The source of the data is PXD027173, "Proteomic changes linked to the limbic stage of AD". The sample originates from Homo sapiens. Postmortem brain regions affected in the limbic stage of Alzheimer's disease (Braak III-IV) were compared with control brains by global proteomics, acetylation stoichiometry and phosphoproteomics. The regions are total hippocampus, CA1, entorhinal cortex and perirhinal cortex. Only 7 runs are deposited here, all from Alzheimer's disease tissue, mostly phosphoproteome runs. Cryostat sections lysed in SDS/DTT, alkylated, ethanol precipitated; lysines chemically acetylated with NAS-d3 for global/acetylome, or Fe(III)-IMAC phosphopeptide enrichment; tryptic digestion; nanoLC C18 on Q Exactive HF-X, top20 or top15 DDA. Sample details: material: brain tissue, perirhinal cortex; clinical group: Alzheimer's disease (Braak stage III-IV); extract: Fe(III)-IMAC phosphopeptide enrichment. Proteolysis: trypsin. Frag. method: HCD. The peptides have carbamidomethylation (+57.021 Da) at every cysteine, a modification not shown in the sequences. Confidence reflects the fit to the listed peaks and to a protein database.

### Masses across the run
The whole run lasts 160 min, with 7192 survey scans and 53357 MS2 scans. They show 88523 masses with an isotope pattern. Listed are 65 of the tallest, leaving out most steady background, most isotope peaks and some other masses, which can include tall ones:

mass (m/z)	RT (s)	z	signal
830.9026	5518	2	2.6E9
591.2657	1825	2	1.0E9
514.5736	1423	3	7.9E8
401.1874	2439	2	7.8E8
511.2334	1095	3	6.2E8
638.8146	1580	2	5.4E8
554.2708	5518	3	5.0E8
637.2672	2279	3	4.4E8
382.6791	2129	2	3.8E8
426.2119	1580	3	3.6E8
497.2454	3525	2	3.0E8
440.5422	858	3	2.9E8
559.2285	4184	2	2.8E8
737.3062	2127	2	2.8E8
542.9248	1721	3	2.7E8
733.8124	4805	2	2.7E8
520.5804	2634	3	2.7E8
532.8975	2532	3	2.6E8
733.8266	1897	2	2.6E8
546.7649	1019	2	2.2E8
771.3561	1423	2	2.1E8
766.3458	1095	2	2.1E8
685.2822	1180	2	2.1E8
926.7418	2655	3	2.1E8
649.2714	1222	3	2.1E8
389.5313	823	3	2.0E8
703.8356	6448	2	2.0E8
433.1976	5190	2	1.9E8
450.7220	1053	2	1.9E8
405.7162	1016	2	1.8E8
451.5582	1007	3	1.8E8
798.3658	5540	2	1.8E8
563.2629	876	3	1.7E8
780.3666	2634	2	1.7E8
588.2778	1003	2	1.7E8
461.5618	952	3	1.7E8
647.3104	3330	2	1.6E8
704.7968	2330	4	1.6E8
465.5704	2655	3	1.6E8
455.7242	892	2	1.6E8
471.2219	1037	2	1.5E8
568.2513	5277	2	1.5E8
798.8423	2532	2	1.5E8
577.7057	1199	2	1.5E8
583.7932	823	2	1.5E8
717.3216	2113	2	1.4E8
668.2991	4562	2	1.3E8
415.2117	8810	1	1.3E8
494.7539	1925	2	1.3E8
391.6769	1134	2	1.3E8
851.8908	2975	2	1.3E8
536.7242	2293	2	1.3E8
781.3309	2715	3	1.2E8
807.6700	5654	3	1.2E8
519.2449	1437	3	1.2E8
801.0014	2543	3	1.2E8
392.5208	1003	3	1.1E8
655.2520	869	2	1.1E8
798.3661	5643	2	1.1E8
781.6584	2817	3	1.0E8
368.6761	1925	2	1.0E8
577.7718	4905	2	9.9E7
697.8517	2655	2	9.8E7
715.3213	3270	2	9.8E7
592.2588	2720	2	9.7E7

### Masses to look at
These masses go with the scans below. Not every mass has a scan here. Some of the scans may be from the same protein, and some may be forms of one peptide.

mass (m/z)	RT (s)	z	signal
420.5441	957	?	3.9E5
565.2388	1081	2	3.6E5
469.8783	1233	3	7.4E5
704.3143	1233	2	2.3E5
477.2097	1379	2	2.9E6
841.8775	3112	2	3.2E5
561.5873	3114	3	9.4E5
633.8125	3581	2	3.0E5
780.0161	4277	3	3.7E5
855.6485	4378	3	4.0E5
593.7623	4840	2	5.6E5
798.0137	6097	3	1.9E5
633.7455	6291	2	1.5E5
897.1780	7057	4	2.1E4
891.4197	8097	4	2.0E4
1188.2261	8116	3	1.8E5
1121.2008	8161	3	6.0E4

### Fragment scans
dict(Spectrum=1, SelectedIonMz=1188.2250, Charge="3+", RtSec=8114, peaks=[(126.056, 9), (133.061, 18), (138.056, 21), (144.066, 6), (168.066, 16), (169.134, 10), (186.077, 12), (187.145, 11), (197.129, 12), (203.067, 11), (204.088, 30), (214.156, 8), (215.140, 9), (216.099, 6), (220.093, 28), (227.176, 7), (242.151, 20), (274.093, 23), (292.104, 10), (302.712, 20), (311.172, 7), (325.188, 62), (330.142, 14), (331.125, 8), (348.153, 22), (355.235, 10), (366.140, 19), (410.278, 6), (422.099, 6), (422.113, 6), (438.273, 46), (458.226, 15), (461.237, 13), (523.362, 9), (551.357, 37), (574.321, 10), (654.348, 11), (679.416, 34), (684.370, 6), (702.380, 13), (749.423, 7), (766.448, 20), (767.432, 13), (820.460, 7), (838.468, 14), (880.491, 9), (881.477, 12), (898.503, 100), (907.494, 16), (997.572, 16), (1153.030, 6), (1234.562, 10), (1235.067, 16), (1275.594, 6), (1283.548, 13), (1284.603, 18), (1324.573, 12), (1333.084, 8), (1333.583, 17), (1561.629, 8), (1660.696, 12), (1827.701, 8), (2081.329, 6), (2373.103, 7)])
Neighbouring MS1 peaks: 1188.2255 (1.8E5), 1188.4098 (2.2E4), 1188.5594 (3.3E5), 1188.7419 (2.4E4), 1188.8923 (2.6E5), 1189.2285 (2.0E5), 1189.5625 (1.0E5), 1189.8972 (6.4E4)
Annotated peaks: 133.061 y(1) +N, 220.093 y(2) +S, 348.153 y(3) +Q, 461.237 y(4) +L, 574.321 y(5) +L, 702.380 y(6) +Q, 898.503 y(8) +PV, 997.572 y(9) +V, 215.140 b(2) +TL, 458.226 b(4) +EN, 654.348 b(6) +PV, 767.432 b(7) +L, 838.468 b(8) +A, 1283.548 b(23)++, 1333.084 b(24)++ +V, 203.067 y(2)-NH3, 330.142 y(3)-H2O, 331.125 y(3)-NH3, 684.370 y(6)-H2O, 880.491 y(8)-H2O, 881.477 y(8)-NH3, 197.129 b(2)-H2O, 749.423 b(7)-H2O, 820.460 b(8)-H2O, 907.494 b(9)-H3PO4, 1153.030 b(22)-H3PO4++, 1234.562 b(23)-H3PO4++, 1324.573 b(24)-NH3++, 187.145 a(2), 214.156 int QL-CO, 216.099 int QS, 227.176 int LL, 242.151 int QL, 311.172 int NPV, 325.188 int PVQ, 355.235 int QLL, 438.273 int PVQL, 551.357 int PVQLL, 679.416 int PVQLLQ, 1235.067 b(23)-H3PO4++ isotope, 1333.583 b(24)++ isotope
Best match: TLENPVLAS[+79.9663]PPKEDEDGASEENYVPVQLLQSN
Confidence: 0.60
Alternatives: TLENPVLASPPKEDEDGAS[+79.9663]EENYVPVQLLQSN (prob. 0.30)

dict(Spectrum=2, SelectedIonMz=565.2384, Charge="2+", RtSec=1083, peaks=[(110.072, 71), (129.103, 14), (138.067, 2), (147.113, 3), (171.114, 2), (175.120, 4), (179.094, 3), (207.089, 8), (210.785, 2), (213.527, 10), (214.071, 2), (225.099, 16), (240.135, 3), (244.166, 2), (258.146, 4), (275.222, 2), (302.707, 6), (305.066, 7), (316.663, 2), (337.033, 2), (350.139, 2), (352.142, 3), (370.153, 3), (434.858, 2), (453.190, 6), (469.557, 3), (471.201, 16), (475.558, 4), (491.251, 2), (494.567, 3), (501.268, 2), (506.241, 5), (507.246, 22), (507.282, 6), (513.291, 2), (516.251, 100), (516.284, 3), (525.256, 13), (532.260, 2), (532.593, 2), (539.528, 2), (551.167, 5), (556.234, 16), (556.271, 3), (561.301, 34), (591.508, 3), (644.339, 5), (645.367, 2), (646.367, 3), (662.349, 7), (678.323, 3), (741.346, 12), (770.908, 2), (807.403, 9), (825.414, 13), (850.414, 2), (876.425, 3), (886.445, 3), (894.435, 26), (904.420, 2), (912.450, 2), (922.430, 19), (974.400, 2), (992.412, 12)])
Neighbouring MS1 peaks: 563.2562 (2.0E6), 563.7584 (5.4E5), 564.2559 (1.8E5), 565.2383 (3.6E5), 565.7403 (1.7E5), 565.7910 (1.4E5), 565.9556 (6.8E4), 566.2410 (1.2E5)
Annotated peaks: 175.120 y(1) +R, 561.301 y(5), 662.349 y(6) +T, 825.414 y(7) +Y, 992.412 y(8) +S[+79.9663], 305.066 b(2) +HS[+79.9663], 644.339 y(6)-H2O, 807.403 y(7)-H2O, 894.435 y(8)-H3PO4, 974.400 y(8)-H2O, 207.089 b(2)-H3PO4, 370.153 b(3)-H3PO4, 471.201 b(4)-H3PO4, 551.167 b(4)-H2O, 516.251 precursor-H3PO4++, 556.234 precursor-H2O++, 110.072 imm(H)
Best match: HS[+79.9663]YTPTTSR
Confidence: 0.95
Alternatives: none close

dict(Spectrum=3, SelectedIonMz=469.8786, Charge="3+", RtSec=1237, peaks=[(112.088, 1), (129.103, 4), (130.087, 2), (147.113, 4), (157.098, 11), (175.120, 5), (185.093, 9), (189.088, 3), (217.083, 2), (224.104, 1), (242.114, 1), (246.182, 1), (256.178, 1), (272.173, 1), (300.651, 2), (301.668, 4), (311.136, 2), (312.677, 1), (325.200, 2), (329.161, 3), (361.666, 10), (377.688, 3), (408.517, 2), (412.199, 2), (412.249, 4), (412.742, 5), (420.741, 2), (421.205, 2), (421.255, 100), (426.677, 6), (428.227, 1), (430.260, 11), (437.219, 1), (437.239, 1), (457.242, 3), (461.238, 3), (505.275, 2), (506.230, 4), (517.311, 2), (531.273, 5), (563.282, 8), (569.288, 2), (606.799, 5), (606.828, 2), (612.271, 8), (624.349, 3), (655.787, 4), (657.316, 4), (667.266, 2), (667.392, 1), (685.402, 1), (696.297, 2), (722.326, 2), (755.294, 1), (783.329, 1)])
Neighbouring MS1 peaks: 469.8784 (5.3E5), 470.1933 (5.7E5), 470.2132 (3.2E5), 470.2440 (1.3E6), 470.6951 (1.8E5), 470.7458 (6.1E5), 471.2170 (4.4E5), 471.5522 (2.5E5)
Annotated peaks: 147.113 y(1) +K, 246.182 y(2) +V, 506.230 y(8)++, 612.271 y(10)++ +PD, 408.517 y(10)+++, 655.787 y(11)++ +S, 185.093 b(2) +PS, 129.103 y(1)-H2O, 130.087 y(1)-NH3, 457.242 y(8)-H3PO4++, 563.282 y(10)-H3PO4++, 606.799 y(11)-H3PO4++, 157.098 a(2), 437.219 precursor-H3PO4+++, 112.088 imm(R-NH3)
Best match: PSPDERES[+79.9663]PSVK
Confidence: 0.95
Alternatives: none close

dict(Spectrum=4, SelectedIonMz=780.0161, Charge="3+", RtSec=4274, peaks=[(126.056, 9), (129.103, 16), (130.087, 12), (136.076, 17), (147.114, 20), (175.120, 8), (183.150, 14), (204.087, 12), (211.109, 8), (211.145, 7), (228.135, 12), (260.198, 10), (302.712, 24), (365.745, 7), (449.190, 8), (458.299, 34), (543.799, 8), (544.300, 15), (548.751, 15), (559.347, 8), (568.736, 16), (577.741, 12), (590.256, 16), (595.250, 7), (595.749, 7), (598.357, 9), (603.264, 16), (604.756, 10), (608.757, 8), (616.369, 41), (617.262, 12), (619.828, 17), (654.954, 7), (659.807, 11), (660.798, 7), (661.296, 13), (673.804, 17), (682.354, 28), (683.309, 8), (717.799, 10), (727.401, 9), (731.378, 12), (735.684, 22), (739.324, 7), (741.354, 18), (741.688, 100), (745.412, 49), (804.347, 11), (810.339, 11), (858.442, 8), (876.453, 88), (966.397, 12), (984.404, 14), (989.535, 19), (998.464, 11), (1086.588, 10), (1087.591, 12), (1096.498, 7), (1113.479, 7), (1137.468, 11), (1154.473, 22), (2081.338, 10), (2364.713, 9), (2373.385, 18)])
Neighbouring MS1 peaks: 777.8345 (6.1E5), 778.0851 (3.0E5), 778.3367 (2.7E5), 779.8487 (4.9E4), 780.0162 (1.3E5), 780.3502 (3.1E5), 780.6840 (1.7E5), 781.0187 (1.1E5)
Annotated peaks: 147.114 y(1) +K, 260.198 y(2) +I, 458.299 y(4) +PT, 559.347 y(5) +T, 616.369 y(6) +G, 745.412 y(7) +E, 876.453 y(8) +M, 989.535 y(9) +L, 1086.588 y(10) +P, 543.799 y(10)++, 228.135 b(2) +LN, 810.339 b(7), 449.190 b(8)++ +S, 984.404 b(9) +S, 129.103 y(1)-H2O, 130.087 y(1)-NH3, 598.357 y(6)-H2O, 727.401 y(7)-H2O, 858.442 y(8)-H2O, 211.109 b(2)-NH3, 966.397 b(9)-H2O, 1154.473 b(11)-H3PO4, 577.741 b(11)-H3PO4++, 183.150 int PL-CO, 211.145 int PL, 1087.591 y(10) isotope
Best match: LNDSDHQSSTS[+79.9663]PLMEGTPTIK
Confidence: 0.80
Alternatives: LNDSDHQSST[+79.9663]SPLMEGTPTIK (prob. 0.15)

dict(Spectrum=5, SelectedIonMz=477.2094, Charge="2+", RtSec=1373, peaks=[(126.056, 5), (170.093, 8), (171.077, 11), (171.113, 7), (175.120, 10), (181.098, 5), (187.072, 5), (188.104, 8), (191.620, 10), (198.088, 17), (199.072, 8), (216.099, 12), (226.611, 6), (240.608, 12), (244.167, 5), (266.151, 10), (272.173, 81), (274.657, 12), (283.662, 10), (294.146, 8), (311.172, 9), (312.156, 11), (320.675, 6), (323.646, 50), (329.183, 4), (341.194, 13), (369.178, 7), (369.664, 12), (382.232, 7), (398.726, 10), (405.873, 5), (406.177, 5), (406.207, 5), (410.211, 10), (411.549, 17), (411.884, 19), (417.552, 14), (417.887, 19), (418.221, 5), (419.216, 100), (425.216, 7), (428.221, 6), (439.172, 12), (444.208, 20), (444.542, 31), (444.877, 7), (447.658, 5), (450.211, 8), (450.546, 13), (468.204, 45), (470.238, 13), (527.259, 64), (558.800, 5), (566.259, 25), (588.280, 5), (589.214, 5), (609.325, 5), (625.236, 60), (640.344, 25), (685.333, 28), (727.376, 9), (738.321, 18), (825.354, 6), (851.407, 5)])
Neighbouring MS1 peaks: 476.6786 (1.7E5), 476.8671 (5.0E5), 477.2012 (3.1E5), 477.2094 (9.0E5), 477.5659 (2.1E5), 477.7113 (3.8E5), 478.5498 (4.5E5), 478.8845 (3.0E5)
Annotated peaks: 175.120 y(1) +R, 272.173 y(2) +P, 439.172 y(3) +S[+79.9663], 625.236 y(5) +GE, 738.321 y(6) +L, 369.664 y(6)++, 825.354 y(7) +S, 216.099 b(2) +QS, 329.183 b(3) +L, 341.194 y(3)-H3PO4, 470.238 y(4)-H3PO4, 527.259 y(5)-H3PO4, 640.344 y(6)-H3PO4, 320.675 y(6)-H3PO4++, 727.376 y(7)-H3PO4, 198.088 b(2)-H2O, 199.072 b(2)-NH3, 311.172 b(3)-H2O, 312.156 b(3)-NH3, 369.178 b(4)-NH3, 188.104 a(2), 428.221 precursor-H3PO4++, 468.204 precursor-H2O++, 171.113 int LG, 187.072 int GE
Best match: QSLGES[+79.9663]PR
Confidence: 0.99
Alternatives: none close

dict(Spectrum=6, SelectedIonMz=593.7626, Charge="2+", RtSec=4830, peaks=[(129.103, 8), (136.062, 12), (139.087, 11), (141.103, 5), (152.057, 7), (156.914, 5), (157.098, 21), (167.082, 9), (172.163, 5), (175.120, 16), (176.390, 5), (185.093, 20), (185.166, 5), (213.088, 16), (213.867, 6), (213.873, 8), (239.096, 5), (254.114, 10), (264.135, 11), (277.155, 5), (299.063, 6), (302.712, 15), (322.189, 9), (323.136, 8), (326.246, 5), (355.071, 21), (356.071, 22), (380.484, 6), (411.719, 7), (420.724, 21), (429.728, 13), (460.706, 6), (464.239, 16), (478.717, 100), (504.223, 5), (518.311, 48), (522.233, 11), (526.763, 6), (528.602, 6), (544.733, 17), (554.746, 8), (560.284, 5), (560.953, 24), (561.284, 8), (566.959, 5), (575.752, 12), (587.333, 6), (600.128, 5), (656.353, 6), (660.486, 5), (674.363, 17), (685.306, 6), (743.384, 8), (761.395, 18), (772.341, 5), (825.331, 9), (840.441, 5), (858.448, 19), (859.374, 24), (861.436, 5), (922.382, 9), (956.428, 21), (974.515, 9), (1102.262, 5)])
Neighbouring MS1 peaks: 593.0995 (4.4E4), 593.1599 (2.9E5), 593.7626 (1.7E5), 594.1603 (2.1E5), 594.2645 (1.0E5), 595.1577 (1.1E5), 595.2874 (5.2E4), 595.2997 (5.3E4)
Annotated peaks: 175.120 y(1) +R, 322.189 y(2) +F, 518.311 y(4) +PV, 685.306 y(5) +S[+79.9663], 772.341 y(6) +S, 859.374 y(7) +S, 956.428 y(8) +P, 478.717 y(8)++, 522.233 y(9)++ +S, 587.333 y(5)-H3PO4, 674.363 y(6)-H3PO4, 761.395 y(7)-H3PO4, 858.448 y(8)-H3PO4, 429.728 y(8)-H3PO4++, 213.088 b(2)-H2O, 157.098 int SP-CO, 167.082 int SP-H2O, 185.093 int SP
Best match: [+42.0106]-TSPSSS[+79.9663]PVFR
Confidence: 0.99
Alternatives: none close

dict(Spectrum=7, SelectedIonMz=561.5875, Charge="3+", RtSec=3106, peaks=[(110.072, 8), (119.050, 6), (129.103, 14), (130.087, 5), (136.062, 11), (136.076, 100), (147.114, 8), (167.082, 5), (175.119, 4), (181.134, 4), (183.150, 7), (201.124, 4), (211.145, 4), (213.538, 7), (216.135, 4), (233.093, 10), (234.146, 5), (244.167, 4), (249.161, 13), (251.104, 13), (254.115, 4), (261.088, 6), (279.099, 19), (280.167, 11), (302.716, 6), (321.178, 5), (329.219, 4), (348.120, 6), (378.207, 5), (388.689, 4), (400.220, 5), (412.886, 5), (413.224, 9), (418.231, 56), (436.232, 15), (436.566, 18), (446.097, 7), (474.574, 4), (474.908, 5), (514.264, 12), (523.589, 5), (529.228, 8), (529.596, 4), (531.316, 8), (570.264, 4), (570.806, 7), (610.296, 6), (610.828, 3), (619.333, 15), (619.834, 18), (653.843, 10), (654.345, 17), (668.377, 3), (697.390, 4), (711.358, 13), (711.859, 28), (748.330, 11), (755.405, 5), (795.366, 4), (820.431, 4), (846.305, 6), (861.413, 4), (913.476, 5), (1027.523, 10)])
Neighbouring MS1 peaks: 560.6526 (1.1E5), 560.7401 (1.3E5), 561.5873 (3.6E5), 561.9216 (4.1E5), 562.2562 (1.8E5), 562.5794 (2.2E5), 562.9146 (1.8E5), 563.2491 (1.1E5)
Annotated peaks: 147.114 y(1) +K, 234.146 y(2) +S, 321.178 y(3) +S, 418.231 y(4) +P, 531.316 y(5) +I, 668.377 y(6) +H, 755.405 y(7) +S, 378.207 y(7)++, 913.476 y(9) +SA, 1027.523 y(10) +N, 514.264 y(10)++, 570.806 y(11)++ +I, 619.333 y(12)++ +P, 413.224 y(12)+++, 279.099 b(2) +YD, 446.097 b(3) +S[+79.9663], 129.103 y(1)-H2O, 130.087 y(1)-NH3, 216.135 y(2)-H2O, 400.220 y(4)-H2O, 653.843 y(13)-H3PO4++, 711.358 y(14)-H3PO4++, 261.088 b(2)-H2O, 348.120 b(3)-H3PO4, 251.104 a(2), 183.150 int PI-CO, 211.145 int PI, 110.072 imm(H), 136.076 imm(Y), 619.834 y(12)++ isotope
Best match: YDS[+79.9663]PINSASHIPSSK
Confidence: 0.99
Alternatives: none close

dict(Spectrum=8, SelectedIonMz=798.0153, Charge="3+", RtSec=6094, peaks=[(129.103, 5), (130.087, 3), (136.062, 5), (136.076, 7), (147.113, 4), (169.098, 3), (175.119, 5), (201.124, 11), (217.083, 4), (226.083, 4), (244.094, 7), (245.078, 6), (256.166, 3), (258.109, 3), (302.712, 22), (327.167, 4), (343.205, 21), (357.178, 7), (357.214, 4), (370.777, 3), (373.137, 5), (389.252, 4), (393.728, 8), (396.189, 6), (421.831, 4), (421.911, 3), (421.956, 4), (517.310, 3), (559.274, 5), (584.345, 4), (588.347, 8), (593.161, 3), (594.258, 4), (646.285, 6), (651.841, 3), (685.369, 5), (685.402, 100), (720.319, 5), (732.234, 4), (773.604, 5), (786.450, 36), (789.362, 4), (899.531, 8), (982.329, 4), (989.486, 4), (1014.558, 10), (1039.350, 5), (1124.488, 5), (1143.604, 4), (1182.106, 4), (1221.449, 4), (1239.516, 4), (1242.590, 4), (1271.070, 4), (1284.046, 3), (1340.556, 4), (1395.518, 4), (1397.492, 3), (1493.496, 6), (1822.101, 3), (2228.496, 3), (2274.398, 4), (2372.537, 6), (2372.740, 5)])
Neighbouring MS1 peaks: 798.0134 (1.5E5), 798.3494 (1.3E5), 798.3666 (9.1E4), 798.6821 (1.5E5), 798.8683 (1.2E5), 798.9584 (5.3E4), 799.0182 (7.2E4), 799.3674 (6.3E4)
Annotated peaks: 175.119 y(1) +R, 389.252 y(3) +LT, 517.310 y(4) +Q, 588.347 y(5) +A, 685.402 y(6) +P, 343.205 y(6)++, 786.450 y(7) +T, 393.728 y(7)++, 899.531 y(8) +L, 1014.558 y(9) +D, 1143.604 y(10) +E, 1493.496 b(13), 244.094 b(3)-H2O, 357.178 b(4)-H2O, 1395.518 b(13)-H3PO4, 169.098 int PA, 201.124 int SL, 217.083 int DE-CO, 245.078 int DE, 258.109 int EQ, 373.137 int DEQ, 136.076 imm(Y)
Best match: SSSLGS[+79.9663]YDDEQEDLTPAQLTR
Confidence: 0.30
Alternatives: S[+79.9663]SSLGSYDDEQEDLTPAQLTR (prob. 0.20); SSS[+79.9663]LGSYDDEQEDLTPAQLTR (prob. 0.15); SS[+79.9663]SLGSYDDEQEDLTPAQLTR (prob. 0.15)

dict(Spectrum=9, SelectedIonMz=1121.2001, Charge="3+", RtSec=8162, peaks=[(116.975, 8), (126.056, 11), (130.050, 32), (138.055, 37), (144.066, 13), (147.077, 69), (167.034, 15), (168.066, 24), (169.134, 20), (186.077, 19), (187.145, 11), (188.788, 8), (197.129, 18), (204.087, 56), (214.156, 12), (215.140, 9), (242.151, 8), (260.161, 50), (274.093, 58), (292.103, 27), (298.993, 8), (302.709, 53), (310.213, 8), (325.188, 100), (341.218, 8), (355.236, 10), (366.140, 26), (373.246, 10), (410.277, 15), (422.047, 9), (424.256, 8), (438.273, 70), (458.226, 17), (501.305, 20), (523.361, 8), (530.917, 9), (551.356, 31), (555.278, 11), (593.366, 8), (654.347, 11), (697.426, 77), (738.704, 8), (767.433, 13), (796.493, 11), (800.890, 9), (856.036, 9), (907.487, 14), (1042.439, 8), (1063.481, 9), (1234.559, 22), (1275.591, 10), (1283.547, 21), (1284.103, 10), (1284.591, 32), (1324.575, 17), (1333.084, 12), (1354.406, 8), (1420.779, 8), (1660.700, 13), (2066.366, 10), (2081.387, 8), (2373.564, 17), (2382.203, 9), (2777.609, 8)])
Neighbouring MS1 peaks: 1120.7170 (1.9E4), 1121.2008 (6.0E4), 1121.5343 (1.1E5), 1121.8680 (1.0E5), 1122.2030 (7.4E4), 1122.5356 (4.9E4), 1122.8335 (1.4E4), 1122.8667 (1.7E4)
Annotated peaks: 147.077 y(1) +Q, 260.161 y(2) +L, 373.246 y(3) +L, 501.305 y(4) +Q, 697.426 y(6) +PV, 796.493 y(7) +V, 215.140 b(2) +TL, 458.226 b(4) +EN, 555.278 b(5) +P, 654.347 b(6) +V, 767.433 b(7) +L, 1283.547 b(23)++, 1333.084 b(24)++ +V, 130.050 y(1)-NH3, 242.151 y(2)-H2O, 355.236 y(3)-H2O, 197.129 b(2)-H2O, 907.487 b(9)-H3PO4, 1234.559 b(23)-H3PO4++, 1284.103 b(24)-H3PO4++, 1324.575 b(24)-NH3++, 187.145 a(2), 310.213 int PVL, 325.188 int PVQ, 341.218 int VQL, 424.256 int NPVL, 438.273 int PVQL, 551.356 int PVQLL
Best match: TLENPVLAS[+79.9663]PPKEDEDGASEENYVPVQLLQ
Confidence: 0.85
Alternatives: TLENPVLASPPKEDEDGAS[+79.9663]EENYVPVQLLQ (prob. 0.05)

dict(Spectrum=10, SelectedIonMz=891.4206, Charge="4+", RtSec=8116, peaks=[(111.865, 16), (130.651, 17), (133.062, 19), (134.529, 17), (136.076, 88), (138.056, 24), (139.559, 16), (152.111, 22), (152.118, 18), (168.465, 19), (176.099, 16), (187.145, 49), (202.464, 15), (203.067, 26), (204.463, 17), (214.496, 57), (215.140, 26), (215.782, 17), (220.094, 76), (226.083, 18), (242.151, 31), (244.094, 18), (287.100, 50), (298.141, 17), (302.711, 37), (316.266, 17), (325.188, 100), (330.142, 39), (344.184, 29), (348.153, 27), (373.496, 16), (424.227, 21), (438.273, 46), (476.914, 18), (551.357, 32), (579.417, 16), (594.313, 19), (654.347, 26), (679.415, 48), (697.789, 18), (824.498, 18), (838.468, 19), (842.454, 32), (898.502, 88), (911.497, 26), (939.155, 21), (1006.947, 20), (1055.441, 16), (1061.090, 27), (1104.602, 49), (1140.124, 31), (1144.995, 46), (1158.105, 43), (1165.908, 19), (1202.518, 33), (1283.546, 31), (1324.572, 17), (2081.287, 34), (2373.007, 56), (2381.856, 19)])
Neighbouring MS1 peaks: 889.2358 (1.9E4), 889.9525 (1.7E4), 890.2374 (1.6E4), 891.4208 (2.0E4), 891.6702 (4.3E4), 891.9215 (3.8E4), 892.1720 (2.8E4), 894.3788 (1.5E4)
Relative to scan 9, this peptide measures about 201.07 Da heavier. Recurring here: scan 9's b(2), b(6) and b(23)++. Shifted by that mass: that scan's y(1) to 348.153 (y(3) here), y(6) to 898.502 (y(8) here).
Annotated peaks: 133.062 y(1) +N, 220.094 y(2) +S, 348.153 y(3) +Q, 898.502 y(8), 215.140 b(2) +TL, 344.184 b(3) +E, 654.347 b(6) +NPV, 838.468 b(8) +LA, 1144.995 b(21)++, 1283.546 b(23)++ +NY, 203.067 y(2)-NH3, 330.142 y(3)-H2O, 1006.947 b(19)-H2O++, 1324.572 b(24)-NH3++, 187.145 a(2), 244.094 int DGA, 325.188 int PVQ, 438.273 int PVQL, 551.357 int PVQLL, 679.415 int PVQLLQ, 136.076 imm(Y)
Best match: TLENPVLAS[+79.9663]PPKEDEDGASEENYVPVQLLQSN
Confidence: 0.75
Alternatives: TLENPVLASPPKEDEDGAS[+79.9663]EENYVPVQLLQSN (prob. 0.10); TLENPVLASPPKEDEDGASEENY[+79.9663]VPVQLLQSN (prob. 0.05)

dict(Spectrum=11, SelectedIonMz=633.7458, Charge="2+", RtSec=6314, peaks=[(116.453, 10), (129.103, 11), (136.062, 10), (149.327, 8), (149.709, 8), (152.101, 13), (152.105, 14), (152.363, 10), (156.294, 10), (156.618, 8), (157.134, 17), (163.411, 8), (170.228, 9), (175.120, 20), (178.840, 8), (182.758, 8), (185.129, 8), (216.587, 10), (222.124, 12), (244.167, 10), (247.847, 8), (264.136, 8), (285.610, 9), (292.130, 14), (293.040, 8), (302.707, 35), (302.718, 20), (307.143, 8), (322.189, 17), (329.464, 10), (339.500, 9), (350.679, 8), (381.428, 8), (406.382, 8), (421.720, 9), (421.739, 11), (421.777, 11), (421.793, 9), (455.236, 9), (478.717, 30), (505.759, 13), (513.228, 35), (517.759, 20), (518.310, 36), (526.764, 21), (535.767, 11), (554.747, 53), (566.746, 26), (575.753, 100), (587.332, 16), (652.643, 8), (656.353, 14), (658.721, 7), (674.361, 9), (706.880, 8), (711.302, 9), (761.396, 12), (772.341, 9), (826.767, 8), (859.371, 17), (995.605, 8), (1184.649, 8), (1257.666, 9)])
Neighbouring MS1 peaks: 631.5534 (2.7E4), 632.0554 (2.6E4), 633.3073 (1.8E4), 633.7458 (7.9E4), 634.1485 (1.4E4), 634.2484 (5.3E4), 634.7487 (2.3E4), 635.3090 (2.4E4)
Compared with scan 6, the neutral mass is about 79.97 Da heavier. Shared peaks include that scan's y(1), y(2), y(4), y(6), y(7) and y(8)++.
Annotated peaks: 175.120 y(1) +R, 322.189 y(2) +F, 518.310 y(4) +PV, 772.341 y(6) +SS[+79.9663], 859.371 y(7) +S, 478.717 y(8)++ +P, 587.332 y(5)-H3PO4, 674.361 y(6)-H3PO4, 761.396 y(7)-H3PO4, 513.228 y(9)-H3PO4++
Best match: [+42.0106]-TS[+79.9663]PSSS[+79.9663]PVFR
Confidence: 0.95
Alternatives: none close

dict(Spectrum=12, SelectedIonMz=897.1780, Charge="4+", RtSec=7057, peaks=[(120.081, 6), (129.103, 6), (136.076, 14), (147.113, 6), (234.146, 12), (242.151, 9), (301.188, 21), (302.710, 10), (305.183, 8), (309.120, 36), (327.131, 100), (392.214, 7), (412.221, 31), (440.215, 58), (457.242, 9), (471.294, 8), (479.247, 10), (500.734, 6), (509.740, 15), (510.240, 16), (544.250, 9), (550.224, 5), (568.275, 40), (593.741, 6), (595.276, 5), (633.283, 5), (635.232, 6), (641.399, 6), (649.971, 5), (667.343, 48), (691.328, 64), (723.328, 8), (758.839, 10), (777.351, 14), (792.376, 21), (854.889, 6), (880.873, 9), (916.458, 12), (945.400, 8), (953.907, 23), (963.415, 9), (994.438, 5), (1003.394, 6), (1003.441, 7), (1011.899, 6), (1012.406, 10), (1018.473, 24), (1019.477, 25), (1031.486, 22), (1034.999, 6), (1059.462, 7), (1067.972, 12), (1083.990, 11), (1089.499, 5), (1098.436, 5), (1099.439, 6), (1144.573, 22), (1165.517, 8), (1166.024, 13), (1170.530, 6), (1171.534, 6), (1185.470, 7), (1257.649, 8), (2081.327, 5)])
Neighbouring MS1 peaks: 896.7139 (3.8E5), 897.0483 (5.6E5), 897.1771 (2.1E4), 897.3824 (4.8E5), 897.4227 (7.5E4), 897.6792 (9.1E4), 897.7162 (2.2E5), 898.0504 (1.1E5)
Annotated peaks: 147.113 y(1) +K, 301.188 y(3) +GP, 471.294 y(5) +AV, 641.399 y(7) +GI, 854.889 b(15)++, 963.415 b(17)++ +GC, 1083.990 b(19)++ +LQ, 1165.517 b(20)++ +Y, 777.351 b(20)+++, 129.103 y(1)-H2O, 1034.999 b(19)-H3PO4++, 136.076 imm(Y), 1166.024 b(20)++ isotope
Best match: DPDSSKT[+79.9663]PPQRPPPQGCLQYILDCNGIAVGPK
Confidence: 0.50
Alternatives: DPDS[+79.9663]SKTPPQRPPPQGCLQYILDCNGIAVGPK (prob. 0.20); DPDSS[+79.9663]KTPPQRPPPQGCLQYILDCNGIAVGPK (prob. 0.15)

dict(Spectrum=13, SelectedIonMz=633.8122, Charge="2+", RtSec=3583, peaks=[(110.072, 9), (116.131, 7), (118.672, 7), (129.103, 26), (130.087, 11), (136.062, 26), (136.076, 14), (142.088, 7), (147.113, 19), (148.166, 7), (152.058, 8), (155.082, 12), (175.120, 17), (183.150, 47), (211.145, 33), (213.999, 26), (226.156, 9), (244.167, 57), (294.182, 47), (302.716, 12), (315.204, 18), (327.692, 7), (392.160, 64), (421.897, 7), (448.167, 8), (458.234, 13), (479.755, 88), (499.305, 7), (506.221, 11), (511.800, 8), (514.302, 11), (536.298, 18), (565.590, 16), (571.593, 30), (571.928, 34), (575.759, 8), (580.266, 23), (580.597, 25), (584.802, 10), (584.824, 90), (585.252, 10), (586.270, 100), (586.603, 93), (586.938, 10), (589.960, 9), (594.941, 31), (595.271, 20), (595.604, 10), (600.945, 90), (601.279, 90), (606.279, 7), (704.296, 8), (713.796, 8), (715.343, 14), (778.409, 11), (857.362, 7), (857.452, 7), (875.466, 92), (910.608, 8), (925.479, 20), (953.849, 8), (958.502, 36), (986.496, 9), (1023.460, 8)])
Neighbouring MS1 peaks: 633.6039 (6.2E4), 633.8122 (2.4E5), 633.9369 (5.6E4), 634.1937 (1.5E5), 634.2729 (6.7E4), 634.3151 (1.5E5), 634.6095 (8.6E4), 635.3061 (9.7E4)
Annotated peaks: 147.113 y(1) +K, 244.167 y(2) +P, 315.204 y(3) +A, 514.302 y(5) +AQ, 778.409 y(7) +TY, 875.466 y(8) +P, 211.145 b(2) +PL, 392.160 b(3) +T[+79.9663], 1023.460 b(9), 129.103 y(1)-H2O, 130.087 y(1)-NH3, 226.156 y(2)-H2O, 857.452 y(8)-H2O, 958.502 y(9)-H3PO4, 479.755 y(9)-H3PO4++, 536.298 y(10)-H3PO4++, 294.182 b(3)-H3PO4, 925.479 b(9)-H3PO4, 183.150 a(2), 584.824 precursor-H3PO4++, 136.076 imm(Y)
Best match: PLT[+79.9663]PTYAQAPK
Confidence: 0.99
Alternatives: none close

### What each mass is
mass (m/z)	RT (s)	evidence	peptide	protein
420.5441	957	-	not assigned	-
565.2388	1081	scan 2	HS[+79.9663]YTPTTSR	ABLIM1
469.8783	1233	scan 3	PSPDERES[+79.9663]PSVK	MEF2C
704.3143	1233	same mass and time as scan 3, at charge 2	PSPDERES[+79.9663]PSVK	MEF2C
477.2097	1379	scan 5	QSLGES[+79.9663]PR	ABLIM1
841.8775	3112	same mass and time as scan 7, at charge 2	YDS[+79.9663]PINSASHIPSSK	ABLIM1
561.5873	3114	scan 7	YDS[+79.9663]PINSASHIPSSK	ABLIM1
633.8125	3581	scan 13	PLT[+79.9663]PTYAQAPK	ABLIM1
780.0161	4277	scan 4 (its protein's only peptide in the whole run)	LNDSDHQSSTS[+79.9663]PLMEGTPTIK (site uncertain)	VPS39 (rests on one peptide)
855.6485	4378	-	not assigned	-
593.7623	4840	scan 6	[+42.0106]-TSPSSS[+79.9663]PVFR	TRPV2
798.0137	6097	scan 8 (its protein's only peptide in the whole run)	SSSLGS[+79.9663]YDDEQEDLTPAQLTR (only a guess)	FAM13A, if the peptide is right (rests on one peptide)
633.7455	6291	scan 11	[+42.0106]-TS[+79.9663]PSSS[+79.9663]PVFR	TRPV2
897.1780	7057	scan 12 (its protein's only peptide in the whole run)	DPDSSKT[+79.9663]PPQRPPPQGCLQYILDCNGIAVGPK (site uncertain)	SYN2 (rests on one peptide)
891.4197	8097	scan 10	TLENPVLAS[+79.9663]PPKEDEDGASEENYVPVQLLQSN (site uncertain)	TRPV2
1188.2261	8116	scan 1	TLENPVLAS[+79.9663]PPKEDEDGASEENYVPVQLLQSN (site uncertain)	TRPV2
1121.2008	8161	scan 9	TLENPVLAS[+79.9663]PPKEDEDGASEENYVPVQLLQ (site uncertain)	TRPV2

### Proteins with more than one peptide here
- Scans 1, 6, 9, 10 and 11: 3 peptides of Transient receptor potential cation channel subfamily V member 2 (TRPV2, Q9Y5S1). These scans cover residues 2-11 and 733-764 of its 764 residues.
- Scans 2, 5, 7 and 13: 4 peptides of Actin-binding LIM protein 1 (ABLIM1, O14639). These scans cover residues 421-428, 464-472, 500-510 and 638-652 of its 778 residues.